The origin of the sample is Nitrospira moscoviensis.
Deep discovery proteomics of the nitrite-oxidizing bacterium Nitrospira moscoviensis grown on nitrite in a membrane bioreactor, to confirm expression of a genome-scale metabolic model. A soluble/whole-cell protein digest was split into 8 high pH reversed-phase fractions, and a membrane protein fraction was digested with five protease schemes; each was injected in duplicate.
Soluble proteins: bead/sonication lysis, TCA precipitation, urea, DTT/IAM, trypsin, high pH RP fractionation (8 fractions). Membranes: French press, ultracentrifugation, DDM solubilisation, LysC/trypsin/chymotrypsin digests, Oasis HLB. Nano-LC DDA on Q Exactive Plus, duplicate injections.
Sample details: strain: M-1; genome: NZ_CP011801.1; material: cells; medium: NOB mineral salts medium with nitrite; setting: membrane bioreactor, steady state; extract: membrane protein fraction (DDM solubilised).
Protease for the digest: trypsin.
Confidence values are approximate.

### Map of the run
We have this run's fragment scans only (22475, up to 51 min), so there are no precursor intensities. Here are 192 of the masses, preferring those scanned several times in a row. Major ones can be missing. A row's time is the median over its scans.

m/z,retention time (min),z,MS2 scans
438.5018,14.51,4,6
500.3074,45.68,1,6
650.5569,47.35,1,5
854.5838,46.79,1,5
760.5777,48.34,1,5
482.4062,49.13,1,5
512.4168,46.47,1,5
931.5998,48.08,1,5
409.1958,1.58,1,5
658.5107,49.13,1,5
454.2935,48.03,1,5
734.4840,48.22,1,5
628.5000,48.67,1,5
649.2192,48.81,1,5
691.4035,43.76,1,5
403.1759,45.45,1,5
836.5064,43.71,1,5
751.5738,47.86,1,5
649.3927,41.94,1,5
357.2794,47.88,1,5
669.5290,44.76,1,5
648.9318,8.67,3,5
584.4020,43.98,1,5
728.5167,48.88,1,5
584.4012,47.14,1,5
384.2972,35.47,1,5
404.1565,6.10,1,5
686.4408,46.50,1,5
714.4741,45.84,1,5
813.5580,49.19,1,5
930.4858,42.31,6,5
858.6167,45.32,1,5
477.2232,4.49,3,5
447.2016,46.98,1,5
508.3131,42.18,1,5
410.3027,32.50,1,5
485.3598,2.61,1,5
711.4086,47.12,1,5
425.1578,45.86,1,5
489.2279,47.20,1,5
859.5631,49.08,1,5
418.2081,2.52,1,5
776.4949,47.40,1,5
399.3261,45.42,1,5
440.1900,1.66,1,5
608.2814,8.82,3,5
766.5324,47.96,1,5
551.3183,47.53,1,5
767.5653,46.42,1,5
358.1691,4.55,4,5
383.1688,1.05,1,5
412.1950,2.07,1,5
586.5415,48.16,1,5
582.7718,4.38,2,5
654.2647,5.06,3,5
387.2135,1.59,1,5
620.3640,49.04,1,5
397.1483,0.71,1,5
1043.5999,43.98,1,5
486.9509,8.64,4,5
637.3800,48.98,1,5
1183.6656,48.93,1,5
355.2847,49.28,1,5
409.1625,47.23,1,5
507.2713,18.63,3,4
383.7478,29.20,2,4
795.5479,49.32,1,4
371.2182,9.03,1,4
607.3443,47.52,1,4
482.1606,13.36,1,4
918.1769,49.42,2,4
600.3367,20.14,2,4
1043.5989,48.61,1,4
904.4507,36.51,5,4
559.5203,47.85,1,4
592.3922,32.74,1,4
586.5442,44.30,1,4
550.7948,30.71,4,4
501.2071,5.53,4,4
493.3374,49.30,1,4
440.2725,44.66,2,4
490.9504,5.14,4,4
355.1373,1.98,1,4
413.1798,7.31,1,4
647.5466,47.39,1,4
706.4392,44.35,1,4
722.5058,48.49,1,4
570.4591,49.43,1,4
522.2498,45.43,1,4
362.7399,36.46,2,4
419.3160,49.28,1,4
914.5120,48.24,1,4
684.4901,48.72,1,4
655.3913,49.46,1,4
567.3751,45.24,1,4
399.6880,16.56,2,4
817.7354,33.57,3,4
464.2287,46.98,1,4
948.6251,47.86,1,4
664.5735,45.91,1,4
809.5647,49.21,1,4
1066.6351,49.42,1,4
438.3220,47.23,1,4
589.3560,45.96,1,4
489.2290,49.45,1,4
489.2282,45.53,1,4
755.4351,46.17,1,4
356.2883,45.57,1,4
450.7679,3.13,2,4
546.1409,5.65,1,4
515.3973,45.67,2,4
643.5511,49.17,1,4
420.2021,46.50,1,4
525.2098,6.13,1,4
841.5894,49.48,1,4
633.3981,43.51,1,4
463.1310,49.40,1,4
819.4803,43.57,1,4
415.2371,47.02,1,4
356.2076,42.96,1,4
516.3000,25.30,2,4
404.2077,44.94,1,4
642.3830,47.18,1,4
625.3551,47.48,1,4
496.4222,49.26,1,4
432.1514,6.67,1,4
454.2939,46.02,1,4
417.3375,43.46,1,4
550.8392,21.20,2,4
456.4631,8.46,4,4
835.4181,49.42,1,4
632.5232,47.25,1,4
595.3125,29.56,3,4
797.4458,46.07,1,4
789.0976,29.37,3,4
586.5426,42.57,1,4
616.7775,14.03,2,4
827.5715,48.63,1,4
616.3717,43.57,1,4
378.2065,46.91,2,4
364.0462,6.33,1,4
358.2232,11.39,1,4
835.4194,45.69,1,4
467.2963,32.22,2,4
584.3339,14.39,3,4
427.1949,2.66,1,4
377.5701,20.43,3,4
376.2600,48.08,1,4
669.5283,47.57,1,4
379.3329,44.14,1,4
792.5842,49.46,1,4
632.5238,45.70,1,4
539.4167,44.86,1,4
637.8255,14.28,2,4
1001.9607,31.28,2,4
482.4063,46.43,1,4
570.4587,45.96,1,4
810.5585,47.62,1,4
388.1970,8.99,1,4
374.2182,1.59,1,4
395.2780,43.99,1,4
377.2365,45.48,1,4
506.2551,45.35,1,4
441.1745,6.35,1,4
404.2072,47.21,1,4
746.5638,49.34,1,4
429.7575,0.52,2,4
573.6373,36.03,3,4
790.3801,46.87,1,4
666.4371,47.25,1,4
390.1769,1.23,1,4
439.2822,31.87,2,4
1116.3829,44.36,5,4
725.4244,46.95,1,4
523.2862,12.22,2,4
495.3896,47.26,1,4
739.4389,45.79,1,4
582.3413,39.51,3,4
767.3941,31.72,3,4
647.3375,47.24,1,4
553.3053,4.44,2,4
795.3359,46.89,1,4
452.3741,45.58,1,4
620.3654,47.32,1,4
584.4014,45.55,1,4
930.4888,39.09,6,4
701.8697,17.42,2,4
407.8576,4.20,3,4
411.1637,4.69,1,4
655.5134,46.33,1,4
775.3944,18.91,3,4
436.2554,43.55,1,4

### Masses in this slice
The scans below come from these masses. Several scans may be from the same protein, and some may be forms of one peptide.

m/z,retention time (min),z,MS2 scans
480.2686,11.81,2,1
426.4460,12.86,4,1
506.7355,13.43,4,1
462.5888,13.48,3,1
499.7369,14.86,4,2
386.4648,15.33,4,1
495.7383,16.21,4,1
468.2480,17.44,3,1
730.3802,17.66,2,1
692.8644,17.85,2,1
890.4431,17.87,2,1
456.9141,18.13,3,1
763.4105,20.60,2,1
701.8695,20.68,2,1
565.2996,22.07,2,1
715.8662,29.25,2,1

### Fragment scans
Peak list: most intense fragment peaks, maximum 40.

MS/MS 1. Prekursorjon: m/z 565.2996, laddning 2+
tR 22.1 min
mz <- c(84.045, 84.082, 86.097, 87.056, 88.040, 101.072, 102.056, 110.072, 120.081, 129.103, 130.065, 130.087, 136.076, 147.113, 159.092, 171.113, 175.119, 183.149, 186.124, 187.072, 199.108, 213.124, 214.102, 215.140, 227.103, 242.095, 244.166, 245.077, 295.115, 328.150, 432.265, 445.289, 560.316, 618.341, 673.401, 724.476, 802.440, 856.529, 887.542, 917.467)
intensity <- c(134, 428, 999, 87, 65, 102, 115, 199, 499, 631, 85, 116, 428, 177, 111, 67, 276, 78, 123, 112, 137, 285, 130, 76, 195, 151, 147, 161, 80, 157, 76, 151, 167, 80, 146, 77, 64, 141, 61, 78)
Rank 1: (+27.99)-LADELDAARK (prob. 0.85)
Protein: Putative Outer membrane protein, OmpA/MotB family (NITMOv2_0198, A0A0K2G6R5)
Ion assignments: y1+ at 147.113, y4+ at 445.289, y5+ at 560.316, y6+ at 673.401, y7+ at 802.440, y8+ at 917.467, b2+ at 213.124, b3+ at 328.150, y1-H2O+ at 129.103, y1-NH3+ at 130.087, Imm-E-H2O at 84.045, Imm-K-NH3 at 84.082, Imm-L/I at 86.097, Imm-D at 88.040, Imm-E at 102.056

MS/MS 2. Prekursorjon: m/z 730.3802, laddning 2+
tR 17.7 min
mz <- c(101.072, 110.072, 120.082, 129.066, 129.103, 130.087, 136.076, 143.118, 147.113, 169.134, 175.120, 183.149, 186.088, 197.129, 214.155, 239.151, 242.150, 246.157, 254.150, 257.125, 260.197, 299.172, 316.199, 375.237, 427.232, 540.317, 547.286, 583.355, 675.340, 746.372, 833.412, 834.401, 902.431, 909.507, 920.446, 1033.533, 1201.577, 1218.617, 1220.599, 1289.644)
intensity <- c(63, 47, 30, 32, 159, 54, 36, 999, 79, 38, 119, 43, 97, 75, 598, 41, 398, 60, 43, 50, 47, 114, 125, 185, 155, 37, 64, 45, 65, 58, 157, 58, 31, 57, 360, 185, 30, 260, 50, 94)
Rank 1: (+57.02)-LAGQLSSAQGDLSR (prob. 0.80)
Protein: Putative Outer membrane protein, OmpA/MotB family (NITMOv2_0198, A0A0K2G6R5), if the peptide is right
Ion assignments: y1+ at 175.120, y3+ at 375.237, y5+ at 547.286, y6+ at 675.340, y8+ at 833.412, y9+ at 920.446, y10+ at 1033.533, y12+ at 1218.617, y13+ at 1289.644, b2+ at 242.150, b3+ at 299.172, b4+ at 427.232, b5+ at 540.317, y9-H2O+ at 902.431, y12-NH3+ at 1201.577, a1+ at 143.118, a2+ at 214.155, internal AG at 129.066, internal GQ at 186.088, internal AGQ at 257.125, Imm-Q at 101.072

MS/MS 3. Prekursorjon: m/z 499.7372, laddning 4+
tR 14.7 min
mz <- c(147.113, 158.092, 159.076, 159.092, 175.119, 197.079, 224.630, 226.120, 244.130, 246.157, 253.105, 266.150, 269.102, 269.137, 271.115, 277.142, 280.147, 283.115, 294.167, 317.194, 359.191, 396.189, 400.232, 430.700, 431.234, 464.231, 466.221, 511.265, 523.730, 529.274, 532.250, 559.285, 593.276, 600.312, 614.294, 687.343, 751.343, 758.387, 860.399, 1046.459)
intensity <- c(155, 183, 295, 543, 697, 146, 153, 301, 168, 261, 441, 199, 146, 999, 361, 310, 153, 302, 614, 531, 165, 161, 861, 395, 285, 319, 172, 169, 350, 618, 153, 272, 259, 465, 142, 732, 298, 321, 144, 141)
Rank 1: HRHQWDADKASAEM(+15.99)AAR (prob. 0.99)
Protein: Putative Outer membrane protein, OmpA/MotB family (NITMOv2_0198, A0A0K2G6R5)
Ion assignments: y1+ at 175.119, y2+ at 246.157, y3+ at 317.194, y4+ at 464.231, y5+ at 593.276, y7+ at 751.343, b2+ at 294.167, b4+ at 559.285, b4++ at 280.147, b6+ at 860.399, b6++ at 430.700, b7++ at 466.221, b8+ at 1046.459, b8++ at 523.730, y1-NH3+ at 158.092, y4-CH4SO+ at 400.232, y5-CH4SO+ at 529.274, y6-CH4SO+ at 600.312, y7-CH4SO+ at 687.343, b2-NH3+ at 277.142, b10-H2O++ at 614.294, internal AS at 159.076, internal DK at 244.130, Imm-W at 159.092

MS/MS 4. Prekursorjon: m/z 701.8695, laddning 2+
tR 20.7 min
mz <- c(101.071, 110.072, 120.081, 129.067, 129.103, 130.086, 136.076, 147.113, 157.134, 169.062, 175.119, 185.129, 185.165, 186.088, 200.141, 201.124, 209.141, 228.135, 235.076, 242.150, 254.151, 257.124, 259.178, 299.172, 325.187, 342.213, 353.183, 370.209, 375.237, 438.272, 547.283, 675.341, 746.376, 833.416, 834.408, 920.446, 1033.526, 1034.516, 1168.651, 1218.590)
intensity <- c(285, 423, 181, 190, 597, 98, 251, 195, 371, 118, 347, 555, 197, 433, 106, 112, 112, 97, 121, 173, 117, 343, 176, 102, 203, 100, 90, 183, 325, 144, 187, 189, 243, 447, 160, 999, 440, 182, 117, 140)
Rank 1: LAGQLSSAQGDLSR (prob. 0.99)
Protein: Putative Outer membrane protein, OmpA/MotB family (NITMOv2_0198, A0A0K2G6R5)
Ion assignments: y1+ at 175.119, y3+ at 375.237, y5+ at 547.283, y6+ at 675.341, y7+ at 746.376, y8+ at 833.416, y9+ at 920.446, y10+ at 1033.526, y12+ at 1218.590, b2+ at 185.129, b3+ at 242.150, b4+ at 370.209, b4-NH3+ at 353.183, a2+ at 157.134, a4+ at 342.213, internal AG at 129.067, internal GQ at 186.088, internal LS at 201.124, internal AGQ at 257.124, internal GQL at 299.172, Imm-Q at 101.071

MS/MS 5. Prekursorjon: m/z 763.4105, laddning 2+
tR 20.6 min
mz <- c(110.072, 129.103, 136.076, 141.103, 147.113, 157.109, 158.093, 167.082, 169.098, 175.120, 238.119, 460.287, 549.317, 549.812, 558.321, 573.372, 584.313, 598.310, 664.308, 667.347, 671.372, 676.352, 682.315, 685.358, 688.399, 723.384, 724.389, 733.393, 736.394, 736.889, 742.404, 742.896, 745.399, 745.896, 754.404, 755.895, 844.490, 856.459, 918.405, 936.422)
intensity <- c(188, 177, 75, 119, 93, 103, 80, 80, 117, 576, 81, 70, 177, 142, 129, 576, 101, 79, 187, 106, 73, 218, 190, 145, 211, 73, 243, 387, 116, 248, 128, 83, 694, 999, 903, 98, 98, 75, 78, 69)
Rank 1: (-17.03)-QLADRDRDLTALR (prob. 0.99)
Protein: Putative Outer membrane protein, OmpA/MotB family (NITMOv2_0198, A0A0K2G6R5)
Ion assignments: y1+ at 175.120, y4+ at 460.287, y5+ at 573.372, y6+ at 688.399, y9++ at 558.321, b6+ at 682.315, b12++ at 676.352, y1-H2O+ at 157.109, y1-NH3+ at 158.093, y6-NH3+ at 671.372, y9-H2O++ at 549.317, b6-H2O+ at 664.308, b8-NH3+ at 936.422, b12-H2O++ at 667.347, prec-H2O++ at 754.404

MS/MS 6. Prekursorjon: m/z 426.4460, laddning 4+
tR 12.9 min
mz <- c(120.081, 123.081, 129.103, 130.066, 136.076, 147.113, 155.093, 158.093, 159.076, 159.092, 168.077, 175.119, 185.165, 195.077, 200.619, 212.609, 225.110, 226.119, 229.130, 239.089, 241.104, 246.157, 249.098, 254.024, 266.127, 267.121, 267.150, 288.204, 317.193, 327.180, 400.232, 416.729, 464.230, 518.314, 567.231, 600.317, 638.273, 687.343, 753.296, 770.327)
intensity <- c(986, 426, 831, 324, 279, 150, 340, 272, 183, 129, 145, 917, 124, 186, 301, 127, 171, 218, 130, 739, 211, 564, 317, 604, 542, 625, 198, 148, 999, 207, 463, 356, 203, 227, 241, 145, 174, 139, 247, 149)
Against scan 3, this peptide measures about 293.16 Da lighter. Shared peaks include that scan's y1+, y2+, y3+ and y4+. Moved by the same mass: scan 3's b4+ to 266.127 (b2+ here), b6+ to 567.231 (b4+ here), b8+ to 753.296 (b6+ here).
Rank 1: HQWDADKASAEM(+15.99)AAR (prob. 0.99)
Protein: Putative Outer membrane protein, OmpA/MotB family (NITMOv2_0198, A0A0K2G6R5)
Ion assignments: y1+ at 175.119, y2+ at 246.157, y3+ at 317.193, y4+ at 464.230, b2+ at 266.127, b4+ at 567.231, b5+ at 638.273, b6+ at 753.296, y1-NH3+ at 158.093, y2-NH3+ at 229.130, y4-CH4SO+ at 400.232, y7-CH4SO+ at 687.343, b2-NH3+ at 249.098, Imm-W at 159.092

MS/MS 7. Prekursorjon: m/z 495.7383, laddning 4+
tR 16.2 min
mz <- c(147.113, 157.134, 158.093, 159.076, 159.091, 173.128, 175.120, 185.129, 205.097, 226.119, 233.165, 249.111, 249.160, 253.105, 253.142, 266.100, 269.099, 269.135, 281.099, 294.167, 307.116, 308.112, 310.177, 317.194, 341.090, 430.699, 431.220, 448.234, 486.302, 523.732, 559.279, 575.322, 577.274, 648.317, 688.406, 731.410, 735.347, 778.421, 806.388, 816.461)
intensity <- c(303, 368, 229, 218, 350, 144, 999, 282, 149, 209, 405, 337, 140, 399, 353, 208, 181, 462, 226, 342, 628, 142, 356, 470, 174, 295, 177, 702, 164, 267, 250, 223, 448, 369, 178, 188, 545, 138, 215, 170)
Relative to scan 3, this peptide measures about 16.00 Da lighter. The peaks in common include scan 3's b2+, b4+, b6++, b8++, y1+ and y3+. Moved by the same mass: scan 3's y4+ to 448.234, y5+ to 577.274, y7+ to 735.347.
Rank 1: HRHQWDADKASAEMAAR (prob. 0.99)
Protein: Putative Outer membrane protein, OmpA/MotB family (NITMOv2_0198, A0A0K2G6R5)
Ion assignments: y1+ at 175.120, y3+ at 317.194, y4+ at 448.234, y5+ at 577.274, y6+ at 648.317, y7+ at 735.347, y8+ at 806.388, b2+ at 294.167, b4+ at 559.279, b6++ at 430.699, b8++ at 523.732, y1-NH3+ at 158.093, internal AS at 159.076, Imm-W at 159.091

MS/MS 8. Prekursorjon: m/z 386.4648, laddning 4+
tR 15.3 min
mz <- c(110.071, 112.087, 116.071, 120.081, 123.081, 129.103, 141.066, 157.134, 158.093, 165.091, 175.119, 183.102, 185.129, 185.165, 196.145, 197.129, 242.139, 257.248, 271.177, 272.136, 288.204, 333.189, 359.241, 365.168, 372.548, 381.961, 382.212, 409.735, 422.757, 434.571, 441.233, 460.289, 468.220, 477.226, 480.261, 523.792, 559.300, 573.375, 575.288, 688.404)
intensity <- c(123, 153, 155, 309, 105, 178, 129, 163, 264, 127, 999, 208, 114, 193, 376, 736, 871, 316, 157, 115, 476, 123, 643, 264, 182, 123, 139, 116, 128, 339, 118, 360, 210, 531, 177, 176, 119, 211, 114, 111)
Relative to scan 5, this peptide measures about 17.02 Da heavier. Shared peaks include scan 5's y1+, y4+, y5+ and y6+.
Rank 1: QLADRDRDLTALR (prob. 0.99)
Protein: Putative Outer membrane protein, OmpA/MotB family (NITMOv2_0198, A0A0K2G6R5)
Ion assignments: y1+ at 175.119, y2+ at 288.204, y3+ at 359.241, y4+ at 460.289, y5+ at 573.375, y6+ at 688.404, y7++ at 422.757, y9+++ at 372.548, y11+++ at 434.571, y1-NH3+ at 158.093, y2-NH3+ at 271.177, b8-NH3++ at 477.226, prec-H2O++++ at 381.961, prec-NH3++++ at 382.212, internal LA-CO at 157.134, internal LA at 185.129, internal DR at 272.136, Imm-R-NH3 at 112.087

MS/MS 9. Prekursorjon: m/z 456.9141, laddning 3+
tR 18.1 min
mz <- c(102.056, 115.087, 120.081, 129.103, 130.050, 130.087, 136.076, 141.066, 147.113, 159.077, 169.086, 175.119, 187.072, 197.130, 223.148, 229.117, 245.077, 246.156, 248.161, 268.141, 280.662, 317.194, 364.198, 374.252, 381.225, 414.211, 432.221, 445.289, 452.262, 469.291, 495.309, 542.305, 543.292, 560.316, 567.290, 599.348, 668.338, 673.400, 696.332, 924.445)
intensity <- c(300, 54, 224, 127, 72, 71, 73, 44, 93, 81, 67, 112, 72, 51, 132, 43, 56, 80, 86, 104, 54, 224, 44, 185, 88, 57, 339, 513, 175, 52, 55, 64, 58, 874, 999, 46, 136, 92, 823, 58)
Relative to scan 1, this peptide measures about 239.14 Da heavier. Shared peaks include that scan's y1+, y4+, y5+ and y6+. Moved by the same mass: scan 1's b2+ to 452.262 (b4+ here), b3+ to 567.290 (b5+ here).
Rank 1: (-17.03)-QRLADELDAARK (prob. 0.99)
Protein: Putative Outer membrane protein, OmpA/MotB family (NITMOv2_0198, A0A0K2G6R5)
Ion assignments: y1+ at 147.113, y3+ at 374.252, y4+ at 445.289, y4++ at 223.148, y5+ at 560.316, y5++ at 280.662, y6+ at 673.400, b2+ at 268.141, b3+ at 381.225, b4+ at 452.262, b5+ at 567.290, b6+ at 696.332, b8+ at 924.445, y1-H2O+ at 129.103, y1-NH3+ at 130.087, y5-H2O+ at 542.305, y5-NH3+ at 543.292, b3-NH3+ at 364.198, a6+ at 668.338, internal AD-CO at 159.077, internal AD at 187.072, internal LD at 229.117, internal DE at 245.077, internal DAAR at 414.211, Imm-E at 102.056

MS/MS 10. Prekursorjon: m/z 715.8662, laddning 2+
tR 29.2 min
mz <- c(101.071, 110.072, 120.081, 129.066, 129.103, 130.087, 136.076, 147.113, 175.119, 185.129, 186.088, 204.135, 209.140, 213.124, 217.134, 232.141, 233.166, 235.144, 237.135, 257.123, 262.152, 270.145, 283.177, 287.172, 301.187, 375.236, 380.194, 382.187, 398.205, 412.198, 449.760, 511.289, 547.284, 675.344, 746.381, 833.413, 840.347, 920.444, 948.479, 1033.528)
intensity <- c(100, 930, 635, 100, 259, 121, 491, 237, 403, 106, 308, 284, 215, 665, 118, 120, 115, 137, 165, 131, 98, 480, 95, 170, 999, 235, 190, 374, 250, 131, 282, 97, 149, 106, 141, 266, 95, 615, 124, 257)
Against scan 4, this peptide measures about 27.99 Da heavier. Shared peaks include scan 4's y1+, y3+, y5+, y6+, y7+, y8+, y9+ and y10+. Moved by the same mass: scan 4's b2+ to 213.124, b3+ to 270.145, b4+ to 398.205.
Rank 1: (+27.99)-LAGQLSSAQGDLSR (prob. 0.85)
Protein: Putative Outer membrane protein, OmpA/MotB family (NITMOv2_0198, A0A0K2G6R5)
Ion assignments: y1+ at 175.119, y2+ at 262.152, y3+ at 375.236, y5+ at 547.284, y6+ at 675.344, y7+ at 746.381, y8+ at 833.413, y9+ at 920.444, y10+ at 1033.528, b2+ at 213.124, b3+ at 270.145, b4+ at 398.205, b5+ at 511.289, b4-H2O+ at 380.194, a2+ at 185.129, internal AGQ at 257.123, Imm-Q at 101.071

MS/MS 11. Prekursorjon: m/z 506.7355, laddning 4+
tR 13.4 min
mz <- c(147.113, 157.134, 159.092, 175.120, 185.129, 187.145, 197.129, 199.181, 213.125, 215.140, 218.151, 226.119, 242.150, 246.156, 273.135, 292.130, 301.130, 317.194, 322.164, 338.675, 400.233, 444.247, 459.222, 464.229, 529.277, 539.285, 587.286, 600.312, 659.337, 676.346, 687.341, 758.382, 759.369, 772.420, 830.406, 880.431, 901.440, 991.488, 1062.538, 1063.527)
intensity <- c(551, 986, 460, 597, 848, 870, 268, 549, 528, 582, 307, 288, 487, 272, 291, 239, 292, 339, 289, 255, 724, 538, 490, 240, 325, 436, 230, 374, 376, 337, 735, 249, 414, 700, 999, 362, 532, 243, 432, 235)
Rank 1: (+27.99)-HRHQWDADKASAEM(+15.99)AAR (prob. 0.40)
Protein: Putative Outer membrane protein, OmpA/MotB family (NITMOv2_0198, A0A0K2G6R5), if the peptide is right
Ion assignments: y1+ at 175.120, y2+ at 246.156, y3+ at 317.194, y4+ at 464.229, b2+ at 322.164, b3+ at 459.222, b4+ at 587.286, y4-CH4SO+ at 400.233, y5-CH4SO+ at 529.277, y6-CH4SO+ at 600.312, y7-CH4SO+ at 687.341, y8-CH4SO+ at 758.382, Imm-W at 159.092

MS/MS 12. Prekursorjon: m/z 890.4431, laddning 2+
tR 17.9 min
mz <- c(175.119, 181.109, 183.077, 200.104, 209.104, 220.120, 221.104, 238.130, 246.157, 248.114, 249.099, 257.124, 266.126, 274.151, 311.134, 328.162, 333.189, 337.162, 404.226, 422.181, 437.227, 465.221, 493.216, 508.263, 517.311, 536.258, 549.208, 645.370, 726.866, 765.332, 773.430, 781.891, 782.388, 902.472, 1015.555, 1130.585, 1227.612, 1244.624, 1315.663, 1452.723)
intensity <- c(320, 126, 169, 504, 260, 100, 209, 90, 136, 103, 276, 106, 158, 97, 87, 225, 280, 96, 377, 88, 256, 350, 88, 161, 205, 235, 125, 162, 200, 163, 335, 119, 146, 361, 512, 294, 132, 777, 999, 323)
Rank 1: AQQHANDLEQQLASAR (prob. 0.99)
Protein: Putative Outer membrane protein, OmpA/MotB family (NITMOv2_0198, A0A0K2G6R5)
Ion assignments: y1+ at 175.119, y2+ at 246.157, y3+ at 333.189, y4+ at 404.226, y5+ at 517.311, y6+ at 645.370, y7+ at 773.430, y8+ at 902.472, y9+ at 1015.555, y10+ at 1130.585, y11+ at 1244.624, y12+ at 1315.663, y13+ at 1452.723, y13++ at 726.866, b2+ at 200.104, b3+ at 328.162, b4+ at 465.221, b5+ at 536.258, b7+ at 765.332, y14-H2O++ at 781.891, y14-NH3++ at 782.388, b2-NH3+ at 183.077, b3-NH3+ at 311.134, a4+ at 437.227, a5+ at 508.263, internal HA-CO at 181.109, internal HA at 209.104, internal QH-CO at 238.130, internal QQ at 257.124, internal QH at 266.126, internal QHA at 337.162

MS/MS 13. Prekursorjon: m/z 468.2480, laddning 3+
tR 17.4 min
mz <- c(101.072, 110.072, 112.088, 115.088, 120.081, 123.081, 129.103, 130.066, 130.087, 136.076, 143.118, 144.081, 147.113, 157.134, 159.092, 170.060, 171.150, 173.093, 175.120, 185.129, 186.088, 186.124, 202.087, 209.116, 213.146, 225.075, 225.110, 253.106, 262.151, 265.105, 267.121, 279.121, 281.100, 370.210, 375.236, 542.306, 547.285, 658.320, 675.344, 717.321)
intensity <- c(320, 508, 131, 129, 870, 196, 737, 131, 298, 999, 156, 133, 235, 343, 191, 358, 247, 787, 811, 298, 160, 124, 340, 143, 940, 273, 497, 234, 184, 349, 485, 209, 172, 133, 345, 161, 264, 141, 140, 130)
Same neutral mass as scan 4, at another charge, but 3 min earlier. The peaks in common include scan 4's b2+, b4+, y1+, y3+, y5+ and y6+.
Rank 1: LAGQLSSAQGDLSR (prob. 0.99)
Protein: Putative Outer membrane protein, OmpA/MotB family (NITMOv2_0198, A0A0K2G6R5)
Ion assignments: y1+ at 175.120, y2+ at 262.151, y3+ at 375.236, y5+ at 547.285, y6+ at 675.344, b2+ at 185.129, b4+ at 370.210, y6-NH3+ at 658.320, a2+ at 157.134, Imm-Q at 101.072, Imm-R-NH3 at 112.088

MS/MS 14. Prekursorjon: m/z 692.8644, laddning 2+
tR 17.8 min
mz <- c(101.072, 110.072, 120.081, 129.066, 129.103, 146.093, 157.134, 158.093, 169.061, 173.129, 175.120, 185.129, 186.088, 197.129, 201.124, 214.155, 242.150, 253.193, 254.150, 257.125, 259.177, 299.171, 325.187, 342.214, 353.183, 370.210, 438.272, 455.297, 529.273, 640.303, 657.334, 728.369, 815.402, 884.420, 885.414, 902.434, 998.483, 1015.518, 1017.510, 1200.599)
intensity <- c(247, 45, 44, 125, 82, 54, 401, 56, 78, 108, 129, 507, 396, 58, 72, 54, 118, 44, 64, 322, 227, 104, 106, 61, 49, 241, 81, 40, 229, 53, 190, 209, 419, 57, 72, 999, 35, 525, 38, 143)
Against scan 13, this peptide measures about 18.01 Da lighter. The peaks in common include that scan's b2+, b4+ and y1+. Shifted by that mass: scan 13's y5+ to 529.273, y6+ to 657.334.
Rank 1: LAGQLSSAQGD(-18.01)LSR (prob. 0.75); else LAGQLSSAQGDLS(-18.01)R (prob. 0.10)
Localization is not certain.
Protein: Putative Outer membrane protein, OmpA/MotB family (NITMOv2_0198, A0A0K2G6R5)
Ion assignments (first sequence): y1+ at 175.120, y5+ at 529.273, y6+ at 657.334, y7+ at 728.369, y8+ at 815.402, y9+ at 902.434, y10+ at 1015.518, y12+ at 1200.599, b2+ at 185.129, b3+ at 242.150, b4+ at 370.210, y1-NH3+ at 158.093, y6-NH3+ at 640.303, y9-H2O+ at 884.420, y9-NH3+ at 885.414, y10-NH3+ at 998.483, b4-NH3+ at 353.183, a2+ at 157.134, a3+ at 214.155, a4+ at 342.214, internal AG at 129.066, internal LS-CO at 173.129, internal GQ at 186.088, internal LS at 201.124, internal AGQ at 257.125, internal GQL at 299.171, Imm-Q at 101.072

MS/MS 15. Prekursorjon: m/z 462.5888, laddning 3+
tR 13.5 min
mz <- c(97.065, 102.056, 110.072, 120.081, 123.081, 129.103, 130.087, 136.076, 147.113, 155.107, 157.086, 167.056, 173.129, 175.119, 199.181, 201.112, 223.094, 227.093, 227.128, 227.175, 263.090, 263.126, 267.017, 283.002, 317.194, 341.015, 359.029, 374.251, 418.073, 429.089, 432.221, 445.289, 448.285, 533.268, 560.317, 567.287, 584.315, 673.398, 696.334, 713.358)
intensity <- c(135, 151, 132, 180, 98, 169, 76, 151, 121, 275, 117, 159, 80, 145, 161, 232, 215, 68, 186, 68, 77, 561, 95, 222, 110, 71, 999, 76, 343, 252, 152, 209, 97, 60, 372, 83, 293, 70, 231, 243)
Compared with scan 9, the neutral mass is about 17.02 Da heavier. Shared peaks include that scan's y1+, y3+, y4+, y5+ and y6+. Moved by the same mass: scan 9's b5+ to 584.315, b6+ to 713.358.
Rank 1: QRLADELDAARK (prob. 0.99)
Protein: Putative Outer membrane protein, OmpA/MotB family (NITMOv2_0198, A0A0K2G6R5)
Ion assignments: y1+ at 147.113, y3+ at 374.251, y4+ at 445.289, y5+ at 560.317, y6+ at 673.398, b5+ at 584.315, b6+ at 713.358, y1-H2O+ at 129.103, y1-NH3+ at 130.087, b5-NH3+ at 567.287, b6-NH3+ at 696.334, b10-H2O++ at 533.268, Imm-E at 102.056

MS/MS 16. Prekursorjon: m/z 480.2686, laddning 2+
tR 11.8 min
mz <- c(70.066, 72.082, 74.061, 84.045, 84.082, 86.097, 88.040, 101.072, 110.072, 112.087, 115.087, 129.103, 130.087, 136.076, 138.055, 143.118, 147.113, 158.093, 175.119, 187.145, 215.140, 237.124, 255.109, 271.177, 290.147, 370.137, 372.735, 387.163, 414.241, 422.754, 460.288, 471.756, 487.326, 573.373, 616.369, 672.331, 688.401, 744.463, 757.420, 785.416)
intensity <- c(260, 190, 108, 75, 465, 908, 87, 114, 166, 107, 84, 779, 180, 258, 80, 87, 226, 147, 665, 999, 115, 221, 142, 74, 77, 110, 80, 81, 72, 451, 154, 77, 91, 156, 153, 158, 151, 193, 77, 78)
Relative to scan 8, this peptide measures about 583.31 Da lighter. Recurring here: that scan's y1+, y4+, y5+, y6+ and y7++.
Rank 1: DRDLTALR (prob. 0.99)
Protein: Putative Outer membrane protein, OmpA/MotB family (NITMOv2_0198, A0A0K2G6R5)
Ion assignments: y1+ at 175.119, y4+ at 460.288, y5+ at 573.373, y6+ at 688.401, y7++ at 422.754, b3+ at 387.163, b6+ at 672.331, b7+ at 785.416, y1-NH3+ at 158.093, y2-NH3+ at 271.177, y7-NH3++ at 414.241, b2-NH3+ at 255.109, b3-NH3+ at 370.137, a1+ at 88.040, a7+ at 757.420, prec-NH3++ at 471.756, internal LT-CO at 187.145, internal LT at 215.140, Imm-T at 74.061, Imm-L/I at 86.097, Imm-R-NH3 at 112.087

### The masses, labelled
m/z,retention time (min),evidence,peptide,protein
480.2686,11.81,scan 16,DRDLTALR,"Putative Outer membrane protein, OmpA/MotB family (A0A0K2G6R5)"
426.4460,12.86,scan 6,HQWDADKASAEM(+15.99)AAR,"Putative Outer membrane protein, OmpA/MotB family (A0A0K2G6R5)"
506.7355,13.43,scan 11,(+27.99)-HRHQWDADKASAEM(+15.99)AAR (only a guess),"Putative Outer membrane protein, OmpA/MotB family (A0A0K2G6R5), if the peptide is right"
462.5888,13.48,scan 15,QRLADELDAARK,"Putative Outer membrane protein, OmpA/MotB family (A0A0K2G6R5)"
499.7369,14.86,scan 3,HRHQWDADKASAEM(+15.99)AAR,"Putative Outer membrane protein, OmpA/MotB family (A0A0K2G6R5)"
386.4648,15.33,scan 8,QLADRDRDLTALR,"Putative Outer membrane protein, OmpA/MotB family (A0A0K2G6R5)"
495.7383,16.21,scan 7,HRHQWDADKASAEMAAR,"Putative Outer membrane protein, OmpA/MotB family (A0A0K2G6R5)"
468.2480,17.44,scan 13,LAGQLSSAQGDLSR,"Putative Outer membrane protein, OmpA/MotB family (A0A0K2G6R5)"
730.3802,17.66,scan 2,(+57.02)-LAGQLSSAQGDLSR (uncertain),"Putative Outer membrane protein, OmpA/MotB family (A0A0K2G6R5), if the peptide is right"
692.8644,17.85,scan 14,LAGQLSSAQGD(-18.01)LSR (site uncertain),"Putative Outer membrane protein, OmpA/MotB family (A0A0K2G6R5)"
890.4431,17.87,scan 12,AQQHANDLEQQLASAR,"Putative Outer membrane protein, OmpA/MotB family (A0A0K2G6R5)"
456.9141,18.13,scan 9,(-17.03)-QRLADELDAARK,"Putative Outer membrane protein, OmpA/MotB family (A0A0K2G6R5)"
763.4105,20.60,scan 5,(-17.03)-QLADRDRDLTALR,"Putative Outer membrane protein, OmpA/MotB family (A0A0K2G6R5)"
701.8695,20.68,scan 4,LAGQLSSAQGDLSR,"Putative Outer membrane protein, OmpA/MotB family (A0A0K2G6R5)"
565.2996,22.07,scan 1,(+27.99)-LADELDAARK,"Putative Outer membrane protein, OmpA/MotB family (A0A0K2G6R5)"
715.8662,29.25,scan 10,(+27.99)-LAGQLSSAQGDLSR,"Putative Outer membrane protein, OmpA/MotB family (A0A0K2G6R5)"

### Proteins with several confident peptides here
- Scans 1, 3, 4, 5, 6, 7, 8, 9, 10, 12, 13, 14, 15 and 16: 8 peptides of Putative Outer membrane protein, OmpA/MotB family (NITMOv2_0198, A0A0K2G6R5). These scans cover residues 37-53, 62-73, 88-100 and 109-138 of its 415 residues. Scans 2 and 11 may belong here too.